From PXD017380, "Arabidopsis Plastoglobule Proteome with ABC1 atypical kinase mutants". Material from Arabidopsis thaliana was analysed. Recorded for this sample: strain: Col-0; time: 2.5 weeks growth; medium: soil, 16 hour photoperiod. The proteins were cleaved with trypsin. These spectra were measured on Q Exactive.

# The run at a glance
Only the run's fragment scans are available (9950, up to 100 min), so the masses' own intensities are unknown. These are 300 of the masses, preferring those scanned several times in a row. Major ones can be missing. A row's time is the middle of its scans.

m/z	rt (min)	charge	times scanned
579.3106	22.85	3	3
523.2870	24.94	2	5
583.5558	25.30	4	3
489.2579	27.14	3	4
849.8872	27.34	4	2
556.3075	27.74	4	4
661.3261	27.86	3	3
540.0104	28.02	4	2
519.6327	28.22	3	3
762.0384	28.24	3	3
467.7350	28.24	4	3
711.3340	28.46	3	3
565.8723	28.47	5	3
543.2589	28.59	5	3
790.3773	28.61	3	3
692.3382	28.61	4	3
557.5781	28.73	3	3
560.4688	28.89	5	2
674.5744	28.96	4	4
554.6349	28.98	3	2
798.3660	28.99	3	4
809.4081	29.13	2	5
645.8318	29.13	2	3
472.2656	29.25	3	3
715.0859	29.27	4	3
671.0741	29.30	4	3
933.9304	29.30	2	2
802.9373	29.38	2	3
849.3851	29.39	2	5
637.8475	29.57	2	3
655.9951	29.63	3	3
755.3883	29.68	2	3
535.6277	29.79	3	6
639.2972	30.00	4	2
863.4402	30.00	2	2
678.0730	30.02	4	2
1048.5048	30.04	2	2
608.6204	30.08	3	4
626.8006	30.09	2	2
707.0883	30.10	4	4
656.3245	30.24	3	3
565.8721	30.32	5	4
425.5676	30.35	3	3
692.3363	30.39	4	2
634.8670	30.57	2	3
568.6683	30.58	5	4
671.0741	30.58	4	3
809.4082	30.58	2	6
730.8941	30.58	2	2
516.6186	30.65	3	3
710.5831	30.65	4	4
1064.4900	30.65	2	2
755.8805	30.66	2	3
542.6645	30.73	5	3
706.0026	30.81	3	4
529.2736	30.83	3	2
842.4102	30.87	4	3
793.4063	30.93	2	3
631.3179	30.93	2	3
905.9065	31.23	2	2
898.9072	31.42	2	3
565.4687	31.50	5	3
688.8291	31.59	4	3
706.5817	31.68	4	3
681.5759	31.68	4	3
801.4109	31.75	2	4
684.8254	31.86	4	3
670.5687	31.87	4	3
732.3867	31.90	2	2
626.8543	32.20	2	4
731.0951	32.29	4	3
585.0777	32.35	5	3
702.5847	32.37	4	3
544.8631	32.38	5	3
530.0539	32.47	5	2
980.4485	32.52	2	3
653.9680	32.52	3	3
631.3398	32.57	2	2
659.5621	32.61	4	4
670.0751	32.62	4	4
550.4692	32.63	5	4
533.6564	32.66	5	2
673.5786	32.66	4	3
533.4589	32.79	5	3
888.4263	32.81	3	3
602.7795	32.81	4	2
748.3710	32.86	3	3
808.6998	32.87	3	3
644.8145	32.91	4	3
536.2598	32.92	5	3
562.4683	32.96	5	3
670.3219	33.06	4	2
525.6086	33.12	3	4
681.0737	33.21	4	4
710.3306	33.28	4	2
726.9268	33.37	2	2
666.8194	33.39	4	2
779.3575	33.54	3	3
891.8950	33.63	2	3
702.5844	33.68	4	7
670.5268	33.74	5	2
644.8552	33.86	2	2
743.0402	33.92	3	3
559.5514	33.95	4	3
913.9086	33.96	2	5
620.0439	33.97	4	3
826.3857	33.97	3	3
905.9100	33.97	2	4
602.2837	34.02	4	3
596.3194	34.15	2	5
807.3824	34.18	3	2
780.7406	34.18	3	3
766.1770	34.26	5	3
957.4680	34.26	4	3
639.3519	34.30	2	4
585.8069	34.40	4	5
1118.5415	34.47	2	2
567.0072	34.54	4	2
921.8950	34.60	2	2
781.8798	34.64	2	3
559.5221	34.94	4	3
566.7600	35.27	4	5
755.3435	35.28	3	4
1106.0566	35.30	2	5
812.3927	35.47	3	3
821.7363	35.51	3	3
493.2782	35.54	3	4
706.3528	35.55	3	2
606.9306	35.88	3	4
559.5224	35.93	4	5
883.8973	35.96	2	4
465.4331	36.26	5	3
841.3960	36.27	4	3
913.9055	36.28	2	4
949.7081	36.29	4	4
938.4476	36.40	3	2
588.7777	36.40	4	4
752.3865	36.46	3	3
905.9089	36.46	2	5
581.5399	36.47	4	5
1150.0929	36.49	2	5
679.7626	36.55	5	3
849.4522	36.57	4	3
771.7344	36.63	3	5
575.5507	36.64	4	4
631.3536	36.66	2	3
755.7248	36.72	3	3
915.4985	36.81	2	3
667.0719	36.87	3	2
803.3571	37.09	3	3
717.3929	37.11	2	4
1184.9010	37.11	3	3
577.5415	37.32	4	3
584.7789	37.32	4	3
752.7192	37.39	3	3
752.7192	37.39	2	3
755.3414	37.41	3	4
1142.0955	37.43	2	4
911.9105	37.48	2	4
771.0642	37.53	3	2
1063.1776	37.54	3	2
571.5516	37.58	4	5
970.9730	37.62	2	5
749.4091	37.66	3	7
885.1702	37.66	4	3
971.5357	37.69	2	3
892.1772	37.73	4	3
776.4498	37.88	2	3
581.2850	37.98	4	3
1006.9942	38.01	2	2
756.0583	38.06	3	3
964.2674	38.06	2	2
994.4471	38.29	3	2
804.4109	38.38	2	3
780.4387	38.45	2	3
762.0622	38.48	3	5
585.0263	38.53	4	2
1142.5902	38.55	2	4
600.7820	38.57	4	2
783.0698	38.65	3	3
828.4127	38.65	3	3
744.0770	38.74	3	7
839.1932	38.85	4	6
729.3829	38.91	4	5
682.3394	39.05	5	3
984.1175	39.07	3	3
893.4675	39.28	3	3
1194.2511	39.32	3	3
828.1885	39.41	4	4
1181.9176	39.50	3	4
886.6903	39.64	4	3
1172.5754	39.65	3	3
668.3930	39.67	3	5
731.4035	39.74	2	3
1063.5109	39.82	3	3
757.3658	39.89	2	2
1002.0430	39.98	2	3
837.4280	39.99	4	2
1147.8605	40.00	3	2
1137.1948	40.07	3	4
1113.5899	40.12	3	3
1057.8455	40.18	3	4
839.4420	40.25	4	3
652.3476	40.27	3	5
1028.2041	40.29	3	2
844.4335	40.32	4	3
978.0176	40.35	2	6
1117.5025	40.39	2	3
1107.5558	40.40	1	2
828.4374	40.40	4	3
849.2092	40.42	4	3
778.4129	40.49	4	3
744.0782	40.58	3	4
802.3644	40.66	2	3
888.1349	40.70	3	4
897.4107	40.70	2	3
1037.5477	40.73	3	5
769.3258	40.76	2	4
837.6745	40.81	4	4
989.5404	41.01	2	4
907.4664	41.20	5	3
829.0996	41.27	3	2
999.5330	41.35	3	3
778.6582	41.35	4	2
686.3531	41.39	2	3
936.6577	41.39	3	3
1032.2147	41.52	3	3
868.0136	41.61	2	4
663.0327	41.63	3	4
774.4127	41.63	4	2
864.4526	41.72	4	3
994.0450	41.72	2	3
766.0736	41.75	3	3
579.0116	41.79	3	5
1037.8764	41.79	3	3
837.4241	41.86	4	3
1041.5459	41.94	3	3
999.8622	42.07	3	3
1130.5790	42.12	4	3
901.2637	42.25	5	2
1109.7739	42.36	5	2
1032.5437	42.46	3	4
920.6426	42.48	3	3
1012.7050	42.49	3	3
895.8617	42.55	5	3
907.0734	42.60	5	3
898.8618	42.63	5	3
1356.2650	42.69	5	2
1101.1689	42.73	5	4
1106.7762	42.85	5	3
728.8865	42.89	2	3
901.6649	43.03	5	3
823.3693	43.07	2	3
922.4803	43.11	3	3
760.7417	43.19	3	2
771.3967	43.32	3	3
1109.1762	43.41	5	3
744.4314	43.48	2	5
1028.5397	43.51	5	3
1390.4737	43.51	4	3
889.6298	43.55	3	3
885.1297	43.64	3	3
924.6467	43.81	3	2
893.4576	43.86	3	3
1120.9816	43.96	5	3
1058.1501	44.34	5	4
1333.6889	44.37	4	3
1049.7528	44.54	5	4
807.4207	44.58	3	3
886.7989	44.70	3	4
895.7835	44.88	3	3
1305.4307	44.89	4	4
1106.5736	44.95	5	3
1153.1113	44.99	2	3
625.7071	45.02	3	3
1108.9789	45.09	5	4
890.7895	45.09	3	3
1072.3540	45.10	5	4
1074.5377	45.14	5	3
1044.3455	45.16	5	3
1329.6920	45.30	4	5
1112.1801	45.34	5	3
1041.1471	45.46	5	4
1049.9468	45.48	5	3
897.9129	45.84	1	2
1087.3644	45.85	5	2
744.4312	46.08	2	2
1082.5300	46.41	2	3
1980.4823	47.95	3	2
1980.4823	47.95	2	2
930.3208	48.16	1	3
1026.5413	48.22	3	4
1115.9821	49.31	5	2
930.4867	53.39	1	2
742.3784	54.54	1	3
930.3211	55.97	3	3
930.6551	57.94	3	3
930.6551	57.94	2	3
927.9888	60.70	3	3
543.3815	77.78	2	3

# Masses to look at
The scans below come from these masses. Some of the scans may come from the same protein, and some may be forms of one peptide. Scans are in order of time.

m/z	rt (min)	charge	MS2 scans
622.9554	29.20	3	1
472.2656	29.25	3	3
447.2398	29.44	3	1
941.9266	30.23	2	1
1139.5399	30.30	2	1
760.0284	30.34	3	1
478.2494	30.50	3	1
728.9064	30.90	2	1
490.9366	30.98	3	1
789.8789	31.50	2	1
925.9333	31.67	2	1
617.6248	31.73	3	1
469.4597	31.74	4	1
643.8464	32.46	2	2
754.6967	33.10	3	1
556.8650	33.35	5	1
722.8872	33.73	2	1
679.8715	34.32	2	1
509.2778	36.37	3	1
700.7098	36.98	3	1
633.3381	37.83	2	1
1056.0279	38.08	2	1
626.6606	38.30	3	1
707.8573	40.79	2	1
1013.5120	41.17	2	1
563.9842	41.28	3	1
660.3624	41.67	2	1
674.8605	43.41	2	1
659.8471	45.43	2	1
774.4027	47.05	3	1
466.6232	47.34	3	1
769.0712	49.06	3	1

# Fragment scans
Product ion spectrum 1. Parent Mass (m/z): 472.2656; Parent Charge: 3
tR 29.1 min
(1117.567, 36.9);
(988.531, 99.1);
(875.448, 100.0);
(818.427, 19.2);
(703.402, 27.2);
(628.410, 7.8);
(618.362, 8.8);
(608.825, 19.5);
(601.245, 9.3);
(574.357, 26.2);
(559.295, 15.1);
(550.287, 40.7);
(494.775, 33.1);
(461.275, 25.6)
Interpretation: VVVELGDEIDAKK, 99%
From: Trigger factor-like protein TIG, Chloroplastic (TIG, Q8S9L5)
Peaks accounted for:
- 461.28: y4
- 494.78: y9(2+)
- 550.29: y10-H2O(2+)
- 559.30: y10(2+)
- 574.36: y5
- 608.83: y11(2+)
- 703.40: y6
- 818.43: y7
- 875.45: y8
- 988.53: y9
- 1117.57: y10

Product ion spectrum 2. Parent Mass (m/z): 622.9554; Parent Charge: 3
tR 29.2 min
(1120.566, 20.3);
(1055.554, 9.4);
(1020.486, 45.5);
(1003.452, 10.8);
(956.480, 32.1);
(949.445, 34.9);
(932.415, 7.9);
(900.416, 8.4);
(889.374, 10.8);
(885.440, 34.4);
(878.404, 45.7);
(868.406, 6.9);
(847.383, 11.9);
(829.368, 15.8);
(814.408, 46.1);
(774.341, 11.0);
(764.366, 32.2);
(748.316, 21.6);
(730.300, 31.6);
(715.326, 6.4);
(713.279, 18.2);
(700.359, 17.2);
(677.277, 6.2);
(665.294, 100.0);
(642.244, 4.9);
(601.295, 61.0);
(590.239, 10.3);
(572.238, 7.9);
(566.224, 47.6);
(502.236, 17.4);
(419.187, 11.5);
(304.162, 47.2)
Interpretation: GTNSDTTAVAANVVM[Oxidation]DER, 99%
From: Uncharacterized aarF domain-containing protein kinase At5g05200, chloroplastic (At5g05200, Q9ASX5)
Peaks accounted for:
- 304.16: y2
- 419.19: y3
- 502.24: y9-NH3(2+)
- 566.22: y4
- 601.30: y5-CH4SO
- 665.29: y5
- 677.28: b7
- 730.30: b8-H2O
- 748.32: b8
- 764.37: y6
- 814.41: y7-CH4SO
- 829.37: b9-H2O
- 847.38: b9
- 878.40: y7
- 885.44: y8-CH4SO
- 900.42: b10-H2O
- 932.42: y8-NH3
- 949.45: y8
- 956.48: y9-CH4SO
- 1003.45: y9-NH3
- 1020.49: y9
- 1055.55: y10-CH4SO

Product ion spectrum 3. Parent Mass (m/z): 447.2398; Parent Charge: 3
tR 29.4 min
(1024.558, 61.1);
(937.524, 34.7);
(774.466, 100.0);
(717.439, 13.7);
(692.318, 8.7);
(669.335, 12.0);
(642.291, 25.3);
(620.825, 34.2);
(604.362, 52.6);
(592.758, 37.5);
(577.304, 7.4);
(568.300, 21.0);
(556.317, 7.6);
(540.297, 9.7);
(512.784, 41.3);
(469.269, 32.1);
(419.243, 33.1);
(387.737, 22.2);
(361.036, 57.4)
Interpretation: VSESYGLK[Carbamidomethyl]FPR, 90%
From: Uncharacterized aarF domain-containing protein kinase At5g05200, chloroplastic (At5g05200, Q9ASX5)
Peaks accounted for:
- 387.74: y6(2+)
- 419.24: y3
- 469.27: y7(2+)
- 512.78: y8(2+)
- 568.30: y9-H2O(2+)
- 577.30: y9(2+)
- 604.36: y4
- 620.83: y10(2+)
- 717.44: y5
- 774.47: y6
- 937.52: y7
- 1024.56: y8

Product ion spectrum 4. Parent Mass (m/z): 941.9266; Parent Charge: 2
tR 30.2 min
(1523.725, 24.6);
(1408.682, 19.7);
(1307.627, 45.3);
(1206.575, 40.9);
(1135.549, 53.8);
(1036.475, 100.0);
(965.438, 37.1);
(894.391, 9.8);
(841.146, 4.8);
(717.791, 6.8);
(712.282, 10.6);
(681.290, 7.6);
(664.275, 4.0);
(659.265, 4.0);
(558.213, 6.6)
Relative to scan 2, the neutral mass is about 15.99 Da heavier. Moved by the same mass: that scan's y5 to 681.29, y7 to 894.39, y8 to 965.44, y9 to 1036.48.
Interpretation: GTNSDTTAVAANVVM[Dioxidation]DER, 85%
From: Uncharacterized aarF domain-containing protein kinase At5g05200, chloroplastic (At5g05200, Q9ASX5)
Peaks accounted for:
- 558.21: b6-H2O
- 659.27: b7-H2O
- 681.29: y5
- 894.39: y7
- 965.44: y8
- 1036.48: y9
- 1135.55: y10
- 1206.58: y11
- 1307.63: y12
- 1408.68: y13
- 1523.73: y14

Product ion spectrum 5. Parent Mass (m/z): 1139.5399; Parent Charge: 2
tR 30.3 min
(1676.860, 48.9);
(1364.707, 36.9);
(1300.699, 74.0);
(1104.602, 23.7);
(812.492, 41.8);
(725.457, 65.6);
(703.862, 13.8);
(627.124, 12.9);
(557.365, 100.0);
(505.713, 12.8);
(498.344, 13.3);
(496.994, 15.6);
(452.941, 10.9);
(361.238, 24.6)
Interpretation: VGDGDTGPNTGGM[Oxidation]GAYSPAPVLTK, 90%
From: Phosphoribosylamine--glycine ligase, chloroplastic (PUR2, P52420)
Peaks accounted for:
- 361.24: y3
- 557.37: y5
- 725.46: y7
- 812.49: y8
- 1300.70: y14-CH4SO
- 1364.71: y14
- 1676.86: y17

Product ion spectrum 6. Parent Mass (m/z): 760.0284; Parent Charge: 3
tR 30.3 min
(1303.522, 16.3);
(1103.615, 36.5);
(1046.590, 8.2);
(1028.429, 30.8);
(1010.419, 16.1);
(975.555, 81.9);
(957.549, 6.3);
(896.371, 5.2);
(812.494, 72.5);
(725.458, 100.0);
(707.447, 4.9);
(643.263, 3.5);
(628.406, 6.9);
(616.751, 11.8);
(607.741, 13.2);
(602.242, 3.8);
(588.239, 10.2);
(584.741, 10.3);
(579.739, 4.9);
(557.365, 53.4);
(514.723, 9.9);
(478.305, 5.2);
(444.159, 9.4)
Same neutral mass as scan 5, in a different charge state and at about the same time. Shared peaks include that scan's y5, y7 and y8.
Interpretation: VGDGDTGPNTGGM[Oxidation]GAYSPAPVLTK, 90%
From: Phosphoribosylamine--glycine ligase, chloroplastic (PUR2, P52420)
Peaks accounted for:
- 478.31: PAPVL internal
- 557.37: y5
- 602.24: b7
- 628.41: y6
- 707.45: y7-H2O
- 725.46: y7
- 812.49: y8
- 896.37: b10-H2O
- 957.55: y9-H2O
- 975.56: y9
- 1010.42: b12-H2O
- 1028.43: b12
- 1046.59: y10
- 1103.62: y11
- 1303.52: b15

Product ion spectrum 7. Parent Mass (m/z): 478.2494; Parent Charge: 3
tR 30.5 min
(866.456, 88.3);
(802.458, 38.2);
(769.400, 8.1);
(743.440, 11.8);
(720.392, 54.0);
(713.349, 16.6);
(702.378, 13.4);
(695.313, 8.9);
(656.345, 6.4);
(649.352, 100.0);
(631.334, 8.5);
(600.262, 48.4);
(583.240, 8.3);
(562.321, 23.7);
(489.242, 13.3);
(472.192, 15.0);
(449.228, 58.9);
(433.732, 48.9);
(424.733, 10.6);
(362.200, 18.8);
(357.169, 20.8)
Interpretation: LNEDQLASLSSQK, 99%
From: Trigger factor-like protein TIG, Chloroplastic (TIG, Q8S9L5)
Peaks accounted for:
- 362.20: y3
- 449.23: y4
- 562.32: y5
- 583.24: b5-NH3
- 600.26: b5
- 631.33: y6-H2O
- 649.35: y6
- 702.38: y7-H2O
- 713.35: b6
- 720.39: y7

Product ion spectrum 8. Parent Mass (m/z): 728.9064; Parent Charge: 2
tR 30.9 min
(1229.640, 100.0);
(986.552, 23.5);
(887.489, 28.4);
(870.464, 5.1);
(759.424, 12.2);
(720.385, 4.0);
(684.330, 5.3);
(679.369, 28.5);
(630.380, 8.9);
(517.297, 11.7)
Interpretation: VKDQVQEILEGAK, 99%
From: Trigger factor-like protein TIG, Chloroplastic (TIG, Q8S9L5)
Peaks accounted for:
- 517.30: y5
- 630.38: y6
- 679.37: y12(2+)
- 720.39: precursor-NH3(2+)
- 759.42: y7
- 870.46: y8-NH3
- 887.49: y8
- 986.55: y9
- 1229.64: y11

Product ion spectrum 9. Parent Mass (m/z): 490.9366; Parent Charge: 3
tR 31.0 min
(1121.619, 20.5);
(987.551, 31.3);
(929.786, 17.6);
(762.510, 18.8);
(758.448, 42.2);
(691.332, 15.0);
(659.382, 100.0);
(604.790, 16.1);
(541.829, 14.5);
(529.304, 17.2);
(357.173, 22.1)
Interpretation: AADVGADLVGK[Carbamidomethyl]IER, 35%
From: Pyrophosphate-energized vacuolar membrane proton pump 1 (AVP1, P31414), if the peptide is right
Peaks accounted for:
- 357.17: b4
- 529.30: y9(2+)
- 659.38: y5
- 758.45: y6

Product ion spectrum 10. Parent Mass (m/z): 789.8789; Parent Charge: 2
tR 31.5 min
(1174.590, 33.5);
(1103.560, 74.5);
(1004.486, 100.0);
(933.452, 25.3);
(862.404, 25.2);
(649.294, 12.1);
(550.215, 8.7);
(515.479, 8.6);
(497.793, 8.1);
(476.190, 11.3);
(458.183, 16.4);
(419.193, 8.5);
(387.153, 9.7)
Interpretation: SDTTAVAANVVMDER, 99%
From: Uncharacterized aarF domain-containing protein kinase At5g05200, chloroplastic (At5g05200, Q9ASX5)
Peaks accounted for:
- 387.15: b4-H2O
- 419.19: y3
- 458.18: b5-H2O
- 476.19: b5
- 649.29: y5
- 862.40: y7
- 933.45: y8
- 1004.49: y9
- 1103.56: y10
- 1174.59: y11

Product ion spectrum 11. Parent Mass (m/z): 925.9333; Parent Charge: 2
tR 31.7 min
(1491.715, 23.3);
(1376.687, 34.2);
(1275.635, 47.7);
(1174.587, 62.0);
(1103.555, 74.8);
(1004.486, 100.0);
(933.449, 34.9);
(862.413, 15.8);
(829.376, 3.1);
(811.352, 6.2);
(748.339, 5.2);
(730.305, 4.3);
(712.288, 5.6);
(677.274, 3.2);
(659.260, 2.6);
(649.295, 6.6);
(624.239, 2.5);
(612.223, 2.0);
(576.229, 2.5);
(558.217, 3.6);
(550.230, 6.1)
Compared with scan 2, this peptide measures about 15.99 Da lighter. The peaks in common include that scan's b7. Shifted by that mass: that scan's y4 to 550.23, y5 to 649.30, y7 to 862.41, y8 to 933.45, y9 to 1004.49.
Interpretation: GTNSDTTAVAANVVMDER, 99%
From: Uncharacterized aarF domain-containing protein kinase At5g05200, chloroplastic (At5g05200, Q9ASX5)
Peaks accounted for:
- 550.23: y4
- 558.22: b6-H2O
- 576.23: b6
- 649.30: y5
- 659.26: b7-H2O
- 677.27: b7
- 730.31: b8-H2O
- 829.38: b9-H2O
- 862.41: y7
- 933.45: y8
- 1004.49: y9
- 1103.56: y10
- 1174.59: y11
- 1275.64: y12
- 1376.69: y13
- 1491.72: y14

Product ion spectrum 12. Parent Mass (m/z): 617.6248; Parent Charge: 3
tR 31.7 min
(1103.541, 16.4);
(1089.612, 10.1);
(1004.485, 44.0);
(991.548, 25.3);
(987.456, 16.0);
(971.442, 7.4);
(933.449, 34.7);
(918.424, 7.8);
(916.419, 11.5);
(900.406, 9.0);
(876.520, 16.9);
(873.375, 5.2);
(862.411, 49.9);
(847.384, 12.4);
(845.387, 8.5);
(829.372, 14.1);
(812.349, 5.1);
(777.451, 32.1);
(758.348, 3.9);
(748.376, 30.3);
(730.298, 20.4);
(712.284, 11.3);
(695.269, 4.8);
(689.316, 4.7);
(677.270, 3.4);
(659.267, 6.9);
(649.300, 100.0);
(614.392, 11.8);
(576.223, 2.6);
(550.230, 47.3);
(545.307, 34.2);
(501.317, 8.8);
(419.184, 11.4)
The same neutral mass as scan 11, at another charge and at about the same time. Recurring here: that scan's b6, b7, y4, y5, y7, y8, y9 and y10.
Interpretation: GTNSDTTAVAANVVMDER, 99%
From: Uncharacterized aarF domain-containing protein kinase At5g05200, chloroplastic (At5g05200, Q9ASX5)
Peaks accounted for:
- 419.18: y3
- 550.23: y4
- 576.22: b6
- 649.30: y5
- 659.27: b7-H2O
- 677.27: b7
- 730.30: b8-H2O
- 748.38: y6
- 829.37: b9-H2O
- 845.39: y7-NH3
- 847.38: b9
- 862.41: y7
- 900.41: b10-H2O
- 916.42: y8-NH3
- 918.42: b10
- 933.45: y8
- 971.44: b11-H2O
- 987.46: y9-NH3
- 1004.49: y9
- 1103.54: y10

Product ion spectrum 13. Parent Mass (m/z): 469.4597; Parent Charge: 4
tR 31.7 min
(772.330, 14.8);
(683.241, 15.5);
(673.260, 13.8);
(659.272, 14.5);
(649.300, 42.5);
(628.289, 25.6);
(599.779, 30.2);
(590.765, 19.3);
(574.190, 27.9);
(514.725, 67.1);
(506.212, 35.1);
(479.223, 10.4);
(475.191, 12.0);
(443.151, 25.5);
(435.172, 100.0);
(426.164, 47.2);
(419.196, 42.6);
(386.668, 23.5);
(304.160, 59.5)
Interpretation: GTNSDTTAVAANVVMDER with an aluminium ion in place of three protons (+23.958 Da); the site is not settled, 40%
From: Uncharacterized aarF domain-containing protein kinase At5g05200, chloroplastic (At5g05200, Q9ASX5), if the peptide is right
Peaks accounted for:
- 304.16: y2
- 386.67: y6(2+)
- 435.17: y7-NH3(2+)
- 443.15: y3
- 506.21: y9-NH3(2+)
- 514.73: y9(2+)
- 574.19: y4
- 599.78: y11(2+)
- 659.27: b7-H2O
- 673.26: y5
- 772.33: y6

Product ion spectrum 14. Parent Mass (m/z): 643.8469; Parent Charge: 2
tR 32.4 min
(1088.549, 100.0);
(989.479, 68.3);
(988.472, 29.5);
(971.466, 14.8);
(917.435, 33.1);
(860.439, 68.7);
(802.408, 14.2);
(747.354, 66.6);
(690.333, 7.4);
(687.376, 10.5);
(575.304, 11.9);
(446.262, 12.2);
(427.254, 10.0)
Against scan 1, the neutral mass is about 128.10 Da lighter. Shifted by that mass: scan 1's y5 to 446.26 (y4 here), y6 to 575.30 (y5 here), y7 to 690.33 (y6 here), y8 to 747.35 (y7 here), y9 to 860.44 (y8 here).
Interpretation: VVVELGDEIDAK, 99%
From: Trigger factor-like protein TIG, Chloroplastic (TIG, Q8S9L5)
Peaks accounted for:
- 427.25: b4
- 446.26: y4
- 575.30: y5
- 690.33: y6
- 747.35: y7
- 860.44: y8
- 971.47: y9-H2O
- 989.48: y9
- 1088.55: y10

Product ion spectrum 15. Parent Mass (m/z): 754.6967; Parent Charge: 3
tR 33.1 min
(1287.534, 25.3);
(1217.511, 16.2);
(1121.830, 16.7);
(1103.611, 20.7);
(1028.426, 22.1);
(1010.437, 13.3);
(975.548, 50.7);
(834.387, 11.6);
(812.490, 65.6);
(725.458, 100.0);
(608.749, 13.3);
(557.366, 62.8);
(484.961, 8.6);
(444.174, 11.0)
Compared with scan 6, the neutral mass is about 16.00 Da lighter. Recurring here: scan 6's b12, y5, y7, y8, y9 and y11. Shifted by that mass: that scan's b15 to 1287.53.
Interpretation: VGDGDTGPNTGGMGAYSPAPVLTK, 90%
From: Phosphoribosylamine--glycine ligase, chloroplastic (PUR2, P52420)
Peaks accounted for:
- 444.17: b5
- 557.37: y5
- 725.46: y7
- 812.49: y8
- 975.55: y9
- 1028.43: b12
- 1103.61: y11
- 1287.53: b15

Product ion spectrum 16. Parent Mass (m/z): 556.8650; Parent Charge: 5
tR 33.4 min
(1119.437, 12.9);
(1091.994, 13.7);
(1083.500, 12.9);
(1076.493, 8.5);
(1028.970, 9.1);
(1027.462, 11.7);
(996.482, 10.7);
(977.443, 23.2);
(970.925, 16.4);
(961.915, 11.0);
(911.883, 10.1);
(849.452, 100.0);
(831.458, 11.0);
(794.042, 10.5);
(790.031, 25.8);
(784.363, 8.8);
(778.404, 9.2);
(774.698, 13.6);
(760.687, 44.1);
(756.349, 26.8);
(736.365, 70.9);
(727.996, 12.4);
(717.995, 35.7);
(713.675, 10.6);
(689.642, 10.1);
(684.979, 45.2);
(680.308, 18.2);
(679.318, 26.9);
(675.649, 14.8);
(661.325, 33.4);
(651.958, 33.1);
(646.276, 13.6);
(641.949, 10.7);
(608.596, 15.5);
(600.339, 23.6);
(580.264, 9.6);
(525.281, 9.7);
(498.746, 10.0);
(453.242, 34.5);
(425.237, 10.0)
Interpretation: not identified

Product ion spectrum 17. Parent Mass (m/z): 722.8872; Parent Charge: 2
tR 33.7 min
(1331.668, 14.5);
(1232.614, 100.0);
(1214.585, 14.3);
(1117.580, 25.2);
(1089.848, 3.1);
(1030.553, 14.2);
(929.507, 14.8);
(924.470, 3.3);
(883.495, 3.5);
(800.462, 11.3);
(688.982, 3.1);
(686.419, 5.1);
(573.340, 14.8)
Interpretation: IVDSTENLGEVLR, 99%
From: chorismate mutase (AT9943_LOCUS18837, A0A7G2FDR8) (or a close relative)
Peaks accounted for:
- 573.34: y5
- 686.42: y6
- 800.46: y7
- 929.51: y8
- 1030.55: y9
- 1117.58: y10
- 1214.59: y11-H2O
- 1232.61: y11
- 1331.67: y12

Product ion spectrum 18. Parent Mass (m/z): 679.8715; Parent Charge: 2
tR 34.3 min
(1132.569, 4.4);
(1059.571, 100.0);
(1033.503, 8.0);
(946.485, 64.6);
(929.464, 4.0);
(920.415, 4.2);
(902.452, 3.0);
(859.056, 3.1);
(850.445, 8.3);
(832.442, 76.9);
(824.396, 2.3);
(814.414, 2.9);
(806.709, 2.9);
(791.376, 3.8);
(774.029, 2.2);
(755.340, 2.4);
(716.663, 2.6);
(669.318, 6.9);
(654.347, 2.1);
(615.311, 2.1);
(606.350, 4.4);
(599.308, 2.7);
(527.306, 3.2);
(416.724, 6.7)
Interpretation: LWINPETVTASK, 90%
From: [Fructose-bisphosphate aldolase]-lysine N-methyltransferase, chloroplastic (LSMT-L, Q9XI84)
Peaks accounted for:
- 416.72: y8(2+)
- 599.31: PETVTA internal
- 606.35: y6
- 832.44: y8
- 929.46: y9-NH3
- 946.49: y9
- 1059.57: y10

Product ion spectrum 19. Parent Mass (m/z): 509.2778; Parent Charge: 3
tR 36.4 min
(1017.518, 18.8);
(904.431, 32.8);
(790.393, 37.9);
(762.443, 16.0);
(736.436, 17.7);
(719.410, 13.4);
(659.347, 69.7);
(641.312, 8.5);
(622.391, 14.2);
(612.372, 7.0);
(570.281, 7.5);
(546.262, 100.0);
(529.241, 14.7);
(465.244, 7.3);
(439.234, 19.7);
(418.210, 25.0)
Interpretation: LLAPNLNMLQDQR, 99%
From: Uncharacterized aarF domain-containing protein kinase At5g05200, chloroplastic (At5g05200, Q9ASX5)
Peaks accounted for:
- 418.21: y3
- 439.23: PNLN internal
- 529.24: y4-NH3
- 546.26: y4
- 622.39: b6
- 659.35: y5
- 719.41: b7-NH3
- 736.44: b7
- 790.39: y6
- 904.43: y7
- 1017.52: y8

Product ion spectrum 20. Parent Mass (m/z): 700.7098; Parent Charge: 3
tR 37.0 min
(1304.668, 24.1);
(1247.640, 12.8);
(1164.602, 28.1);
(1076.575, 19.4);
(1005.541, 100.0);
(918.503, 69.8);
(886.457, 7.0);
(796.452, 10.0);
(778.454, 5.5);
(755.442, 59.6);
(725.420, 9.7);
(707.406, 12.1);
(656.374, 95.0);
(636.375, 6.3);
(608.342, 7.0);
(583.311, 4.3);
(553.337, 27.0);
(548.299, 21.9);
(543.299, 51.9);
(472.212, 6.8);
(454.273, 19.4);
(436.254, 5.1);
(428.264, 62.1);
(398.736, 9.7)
Interpretation: PLTAAVTAAGGNASYVLDGVPR, 99%
From: 3-phosphoshikimate 1-carboxyvinyltransferase, chloroplastic (At2g45300, P05466)
Peaks accounted for:
- 428.26: y4
- 436.25: b5-H2O
- 454.27: b5
- 543.30: y5
- 553.34: b6
- 636.38: b7-H2O
- 656.37: y6
- 707.41: b8-H2O
- 725.42: b8
- 755.44: y7
- 778.45: b9-H2O
- 796.45: b9
- 886.46: y19-NH3(2+)
- 918.50: y8
- 1005.54: y9
- 1076.58: y10
- 1164.60: b14-H2O
- 1247.64: y12
- 1304.67: y13

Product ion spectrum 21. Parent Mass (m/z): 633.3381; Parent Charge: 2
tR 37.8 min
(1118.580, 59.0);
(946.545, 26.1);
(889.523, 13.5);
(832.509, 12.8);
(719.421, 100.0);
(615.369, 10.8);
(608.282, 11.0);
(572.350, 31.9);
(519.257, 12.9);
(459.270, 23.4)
Interpretation: FGDGGIFIGNLR, 99%
From: Probable zinc metallopeptidase EGY3, chloroplastic (EGY3, Q9LMU1)
Peaks accounted for:
- 459.27: y4
- 572.35: y5
- 719.42: y6
- 832.51: y7
- 889.52: y8
- 946.55: y9
- 1118.58: y11

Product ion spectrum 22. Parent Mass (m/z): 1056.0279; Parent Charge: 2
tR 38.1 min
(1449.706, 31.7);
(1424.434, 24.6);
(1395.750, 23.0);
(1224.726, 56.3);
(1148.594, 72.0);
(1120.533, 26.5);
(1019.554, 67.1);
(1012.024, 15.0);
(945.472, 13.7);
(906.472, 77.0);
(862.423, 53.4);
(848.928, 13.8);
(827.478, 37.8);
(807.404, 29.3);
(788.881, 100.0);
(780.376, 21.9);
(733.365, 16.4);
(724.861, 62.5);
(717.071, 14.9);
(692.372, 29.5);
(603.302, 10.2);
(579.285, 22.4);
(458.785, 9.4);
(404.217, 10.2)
Interpretation: ESEVM[Oxidation]EKLKSAEESLEQK as its M+1 isotope, 45%
From: WIT1/2 N-terminal helical bundle domain-containing protein (AXX17_At2g28560, A0A178VW20), if the peptide is right
Peaks accounted for:
- 404.22: y3
- 733.37: y6
- 862.42: y7
- 1148.59: y10

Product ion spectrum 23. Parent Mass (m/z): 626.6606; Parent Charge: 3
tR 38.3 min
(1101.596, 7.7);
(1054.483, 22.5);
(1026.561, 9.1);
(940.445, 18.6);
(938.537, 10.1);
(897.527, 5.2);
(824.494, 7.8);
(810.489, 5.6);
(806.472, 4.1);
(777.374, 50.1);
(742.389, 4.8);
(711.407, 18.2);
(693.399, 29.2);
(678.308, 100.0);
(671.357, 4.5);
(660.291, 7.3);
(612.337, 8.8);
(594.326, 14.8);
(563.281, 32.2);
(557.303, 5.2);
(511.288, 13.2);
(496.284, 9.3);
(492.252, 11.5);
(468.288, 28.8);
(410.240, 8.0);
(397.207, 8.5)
Interpretation: TPQALTVINYVDATESR, 99%
From: L-ascorbate oxidase (AAO, Q8LPL3)
Peaks accounted for:
- 410.24: PQAL internal
- 511.29: b5
- 563.28: y5
- 594.33: b6-H2O
- 612.34: b6
- 660.29: y6-H2O
- 678.31: y6
- 693.40: b7-H2O
- 711.41: b7
- 777.37: y7
- 806.47: b8-H2O
- 824.49: b8
- 938.54: b9
- 940.45: y8
- 1054.48: y9
- 1101.60: b10

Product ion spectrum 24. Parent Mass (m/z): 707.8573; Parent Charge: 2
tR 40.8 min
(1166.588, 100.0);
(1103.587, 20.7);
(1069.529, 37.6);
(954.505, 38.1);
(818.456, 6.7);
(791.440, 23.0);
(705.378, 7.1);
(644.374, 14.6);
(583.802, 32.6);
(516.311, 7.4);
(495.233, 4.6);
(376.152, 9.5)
Interpretation: TFPDYFQVLER, 99%
From: 3-phosphoshikimate 1-carboxyvinyltransferase, chloroplastic (At2g45300, P05466)
Peaks accounted for:
- 376.15: PDY internal
- 516.31: y4
- 583.80: y9(2+)
- 644.37: y5
- 791.44: y6
- 954.51: y7
- 1069.53: y8
- 1166.59: y9

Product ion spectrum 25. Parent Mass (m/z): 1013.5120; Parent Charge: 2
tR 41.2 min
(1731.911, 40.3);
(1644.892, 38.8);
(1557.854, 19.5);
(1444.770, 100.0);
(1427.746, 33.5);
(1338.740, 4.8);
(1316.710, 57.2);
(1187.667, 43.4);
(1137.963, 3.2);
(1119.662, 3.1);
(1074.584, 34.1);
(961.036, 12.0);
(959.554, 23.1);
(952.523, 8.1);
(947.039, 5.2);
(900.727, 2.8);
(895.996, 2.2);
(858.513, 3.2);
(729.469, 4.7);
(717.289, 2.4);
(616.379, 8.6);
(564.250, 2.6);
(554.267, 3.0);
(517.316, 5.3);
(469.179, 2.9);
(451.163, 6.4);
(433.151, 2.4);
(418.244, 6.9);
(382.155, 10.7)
Interpretation: M[Oxidation]FSSIQELDTEIVVATAR, 99%
From: Uncharacterized aarF domain-containing protein kinase At5g05200, chloroplastic (At5g05200, Q9ASX5)
Peaks accounted for:
- 418.24: y4
- 451.16: b4-H2O
- 469.18: b4
- 517.32: y5
- 564.25: b5-H2O
- 616.38: y6
- 729.47: y7
- 858.51: y8
- 959.55: y9
- 1074.58: y10
- 1187.67: y11
- 1316.71: y12
- 1427.75: y13-NH3
- 1444.77: y13
- 1557.85: y14
- 1644.89: y15
- 1731.91: y16

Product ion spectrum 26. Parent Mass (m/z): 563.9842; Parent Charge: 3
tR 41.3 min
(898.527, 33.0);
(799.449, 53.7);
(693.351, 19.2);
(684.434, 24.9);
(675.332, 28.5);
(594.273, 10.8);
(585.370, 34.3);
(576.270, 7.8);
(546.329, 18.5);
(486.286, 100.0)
Interpretation: TLSYEVVVDVVPELK, 99%
From: Trigger factor-like protein TIG, Chloroplastic (TIG, Q8S9L5)
Peaks accounted for:
- 486.29: y4
- 576.27: b5-H2O
- 585.37: y5
- 594.27: b5
- 675.33: b6-H2O
- 684.43: y6
- 693.35: b6
- 799.45: y7
- 898.53: y8

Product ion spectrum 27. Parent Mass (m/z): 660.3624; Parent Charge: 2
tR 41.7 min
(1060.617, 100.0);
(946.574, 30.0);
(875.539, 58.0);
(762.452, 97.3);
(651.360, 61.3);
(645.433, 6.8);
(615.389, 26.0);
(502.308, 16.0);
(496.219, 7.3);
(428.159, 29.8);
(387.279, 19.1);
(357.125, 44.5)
Interpretation: QMNALFLDLVR, 99%
From: Uncharacterized aarF domain-containing protein kinase At5g05200, chloroplastic (At5g05200, Q9ASX5)
Peaks accounted for:
- 357.13: b3-NH3
- 387.28: y3
- 428.16: b4-NH3
- 502.31: y4
- 615.39: y5
- 651.36: precursor-H2O(2+)
- 762.45: y6
- 875.54: y7
- 946.57: y8
- 1060.62: y9

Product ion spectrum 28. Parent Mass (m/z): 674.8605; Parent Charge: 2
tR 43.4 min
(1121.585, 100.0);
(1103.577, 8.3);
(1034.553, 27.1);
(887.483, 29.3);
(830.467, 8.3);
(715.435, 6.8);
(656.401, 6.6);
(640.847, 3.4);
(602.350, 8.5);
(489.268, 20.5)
Interpretation: NISFGDLLGDLGK, 99%
From: Uncharacterized aarF domain-containing protein kinase At1g71810, chloroplastic (At1g71810, Q94BU1)
Peaks accounted for:
- 489.27: y5
- 602.35: y6
- 715.44: y7
- 830.47: y8
- 887.48: y9
- 1034.55: y10
- 1103.58: y11-H2O
- 1121.59: y11

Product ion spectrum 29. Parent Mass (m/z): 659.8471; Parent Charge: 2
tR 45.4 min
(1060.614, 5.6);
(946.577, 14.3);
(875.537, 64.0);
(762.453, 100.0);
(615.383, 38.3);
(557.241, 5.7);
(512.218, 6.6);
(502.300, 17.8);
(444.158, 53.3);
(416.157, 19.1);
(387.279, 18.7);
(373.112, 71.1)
Compared with scan 27, this peptide measures about 1.03 Da lighter. Shared peaks include that scan's y4, y5, y6, y7, y8 and y9.
Interpretation: [Gln->pyro-Glu]-QM[Oxidation]NALFLDLVR, 99%
From: Uncharacterized aarF domain-containing protein kinase At5g05200, chloroplastic (At5g05200, Q9ASX5)
Peaks accounted for:
- 444.16: b4
- 502.30: y4
- 557.24: b5
- 615.38: y5
- 762.45: y6
- 875.54: y7
- 946.58: y8
- 1060.61: y9

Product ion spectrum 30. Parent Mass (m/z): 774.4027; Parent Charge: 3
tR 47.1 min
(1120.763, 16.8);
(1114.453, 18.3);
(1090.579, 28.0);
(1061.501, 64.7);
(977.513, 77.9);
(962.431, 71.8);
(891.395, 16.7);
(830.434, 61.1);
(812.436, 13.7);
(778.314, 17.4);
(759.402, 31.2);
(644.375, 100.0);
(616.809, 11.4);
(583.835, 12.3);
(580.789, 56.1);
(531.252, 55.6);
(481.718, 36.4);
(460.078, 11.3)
Interpretation: M[Oxidation]PDVAM[Oxidation]TLAVVALFADGPTTIR, 90%
From: 3-phosphoshikimate 1-carboxyvinyltransferase, chloroplastic (At2g45300, P05466)
Peaks accounted for:
- 644.38: y6
- 759.40: y7
- 778.31: b7
- 812.44: y8-H2O
- 830.43: y8
- 891.40: b8
- 962.43: b9
- 977.51: y9
- 1061.50: b10
- 1090.58: y10

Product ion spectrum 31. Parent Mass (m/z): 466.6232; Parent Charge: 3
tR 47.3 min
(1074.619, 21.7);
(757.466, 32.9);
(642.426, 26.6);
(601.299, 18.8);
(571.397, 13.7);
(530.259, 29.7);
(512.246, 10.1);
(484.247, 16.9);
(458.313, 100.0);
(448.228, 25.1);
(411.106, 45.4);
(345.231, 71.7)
Interpretation: LLPGFLDAIIGIR, 99%
From: Trigger factor-like protein TIG, Chloroplastic (TIG, Q8S9L5)
Peaks accounted for:
- 345.23: y3
- 458.31: y4
- 571.40: y5
- 601.30: PGFLDA internal
- 642.43: y6
- 757.47: y7
- 1074.62: y10

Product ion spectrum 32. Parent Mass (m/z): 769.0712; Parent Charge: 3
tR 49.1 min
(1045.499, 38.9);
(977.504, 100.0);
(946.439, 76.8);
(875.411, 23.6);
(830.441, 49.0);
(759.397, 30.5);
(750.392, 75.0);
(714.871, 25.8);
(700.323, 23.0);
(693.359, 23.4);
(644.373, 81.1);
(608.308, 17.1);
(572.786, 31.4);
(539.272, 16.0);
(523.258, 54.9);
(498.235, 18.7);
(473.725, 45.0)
Interpretation: M[Oxidation]PDVAMTLAVVALFADGPTTIR, 45%; else MPDVAM[Oxidation]TLAVVALFADGPTTIR, 40%
From: 3-phosphoshikimate 1-carboxyvinyltransferase, chloroplastic (At2g45300, P05466)
Peaks accounted for (top candidate):
- 644.37: y6
- 759.40: y7
- 830.44: y8
- 875.41: b8
- 946.44: b9
- 977.50: y9
- 1045.50: b10

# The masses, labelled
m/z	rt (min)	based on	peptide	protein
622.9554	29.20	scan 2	GTNSDTTAVAANVVM[Oxidation]DER	At5g05200
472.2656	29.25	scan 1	VVVELGDEIDAKK	TIG
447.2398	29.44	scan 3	VSESYGLK[Carbamidomethyl]FPR	At5g05200
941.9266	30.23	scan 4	GTNSDTTAVAANVVM[Dioxidation]DER	At5g05200
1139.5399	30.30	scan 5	VGDGDTGPNTGGM[Oxidation]GAYSPAPVLTK	PUR2
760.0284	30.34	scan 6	VGDGDTGPNTGGM[Oxidation]GAYSPAPVLTK	PUR2
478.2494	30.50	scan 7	LNEDQLASLSSQK	TIG
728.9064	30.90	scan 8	VKDQVQEILEGAK	TIG
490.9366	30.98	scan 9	AADVGADLVGK[Carbamidomethyl]IER (only a guess)	AVP1, if the peptide is right
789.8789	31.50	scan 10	SDTTAVAANVVMDER	At5g05200
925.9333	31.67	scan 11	GTNSDTTAVAANVVMDER	At5g05200
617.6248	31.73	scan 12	GTNSDTTAVAANVVMDER	At5g05200
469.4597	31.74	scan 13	GTNSDTTAVAANVVMDER with an aluminium ion in place of three protons (+23.958 Da); the site is not settled (only a guess)	At5g05200, if the peptide is right
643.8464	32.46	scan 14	VVVELGDEIDAK	TIG
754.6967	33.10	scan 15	VGDGDTGPNTGGMGAYSPAPVLTK	PUR2
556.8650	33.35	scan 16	unlabelled	-
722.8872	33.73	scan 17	IVDSTENLGEVLR	chorismate mutase (A0A7G2FDR8) (or a close relative)
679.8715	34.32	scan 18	LWINPETVTASK	LSMT-L
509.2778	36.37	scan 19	LLAPNLNMLQDQR	At5g05200
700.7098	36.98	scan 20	PLTAAVTAAGGNASYVLDGVPR	At2g45300
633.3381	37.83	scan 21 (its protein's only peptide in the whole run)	FGDGGIFIGNLR	EGY3 (rests on one peptide)
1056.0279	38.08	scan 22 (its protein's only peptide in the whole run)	ESEVM[Oxidation]EKLKSAEESLEQK as its M+1 isotope (only a guess)	WIT1/2 N-terminal helical bundle domain-containing protein (A0A178VW20), if the peptide is right (rests on one peptide)
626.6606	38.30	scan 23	TPQALTVINYVDATESR	AAO
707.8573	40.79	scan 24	TFPDYFQVLER	At2g45300
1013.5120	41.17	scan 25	M[Oxidation]FSSIQELDTEIVVATAR	At5g05200
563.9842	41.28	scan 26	TLSYEVVVDVVPELK	TIG
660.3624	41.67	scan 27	QMNALFLDLVR	At5g05200
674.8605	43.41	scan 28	NISFGDLLGDLGK	At1g71810
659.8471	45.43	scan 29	[Gln->pyro-Glu]-QM[Oxidation]NALFLDLVR	At5g05200
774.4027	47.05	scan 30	M[Oxidation]PDVAM[Oxidation]TLAVVALFADGPTTIR	At2g45300
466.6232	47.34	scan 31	LLPGFLDAIIGIR	TIG
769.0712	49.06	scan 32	M[Oxidation]PDVAMTLAVVALFADGPTTIR (site uncertain)	At2g45300

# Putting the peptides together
- Scans 1, 7, 8, 14, 26 and 31: 6 peptides of Trigger factor-like protein TIG, Chloroplastic (TIG, Q8S9L5). These scans cover residues 206-220, 232-244, 311-323, 445-457 and 519-531 of its 547 residues.
- Scans 2, 3, 4, 10, 11, 12, 19, 25, 27 and 29: 6 peptides of Uncharacterized aarF domain-containing protein kinase At5g05200, chloroplastic (At5g05200, Q9ASX5). These scans cover residues 436-493 and 511-523 of its 540 residues. Scan 13 may belong here too.
- Scans 20, 24, 30 and 32: 3 peptides of 3-phosphoshikimate 1-carboxyvinyltransferase, chloroplastic (At2g45300, P05466). These scans cover residues 182-203, 405-426 and 506-516 of its 520 residues.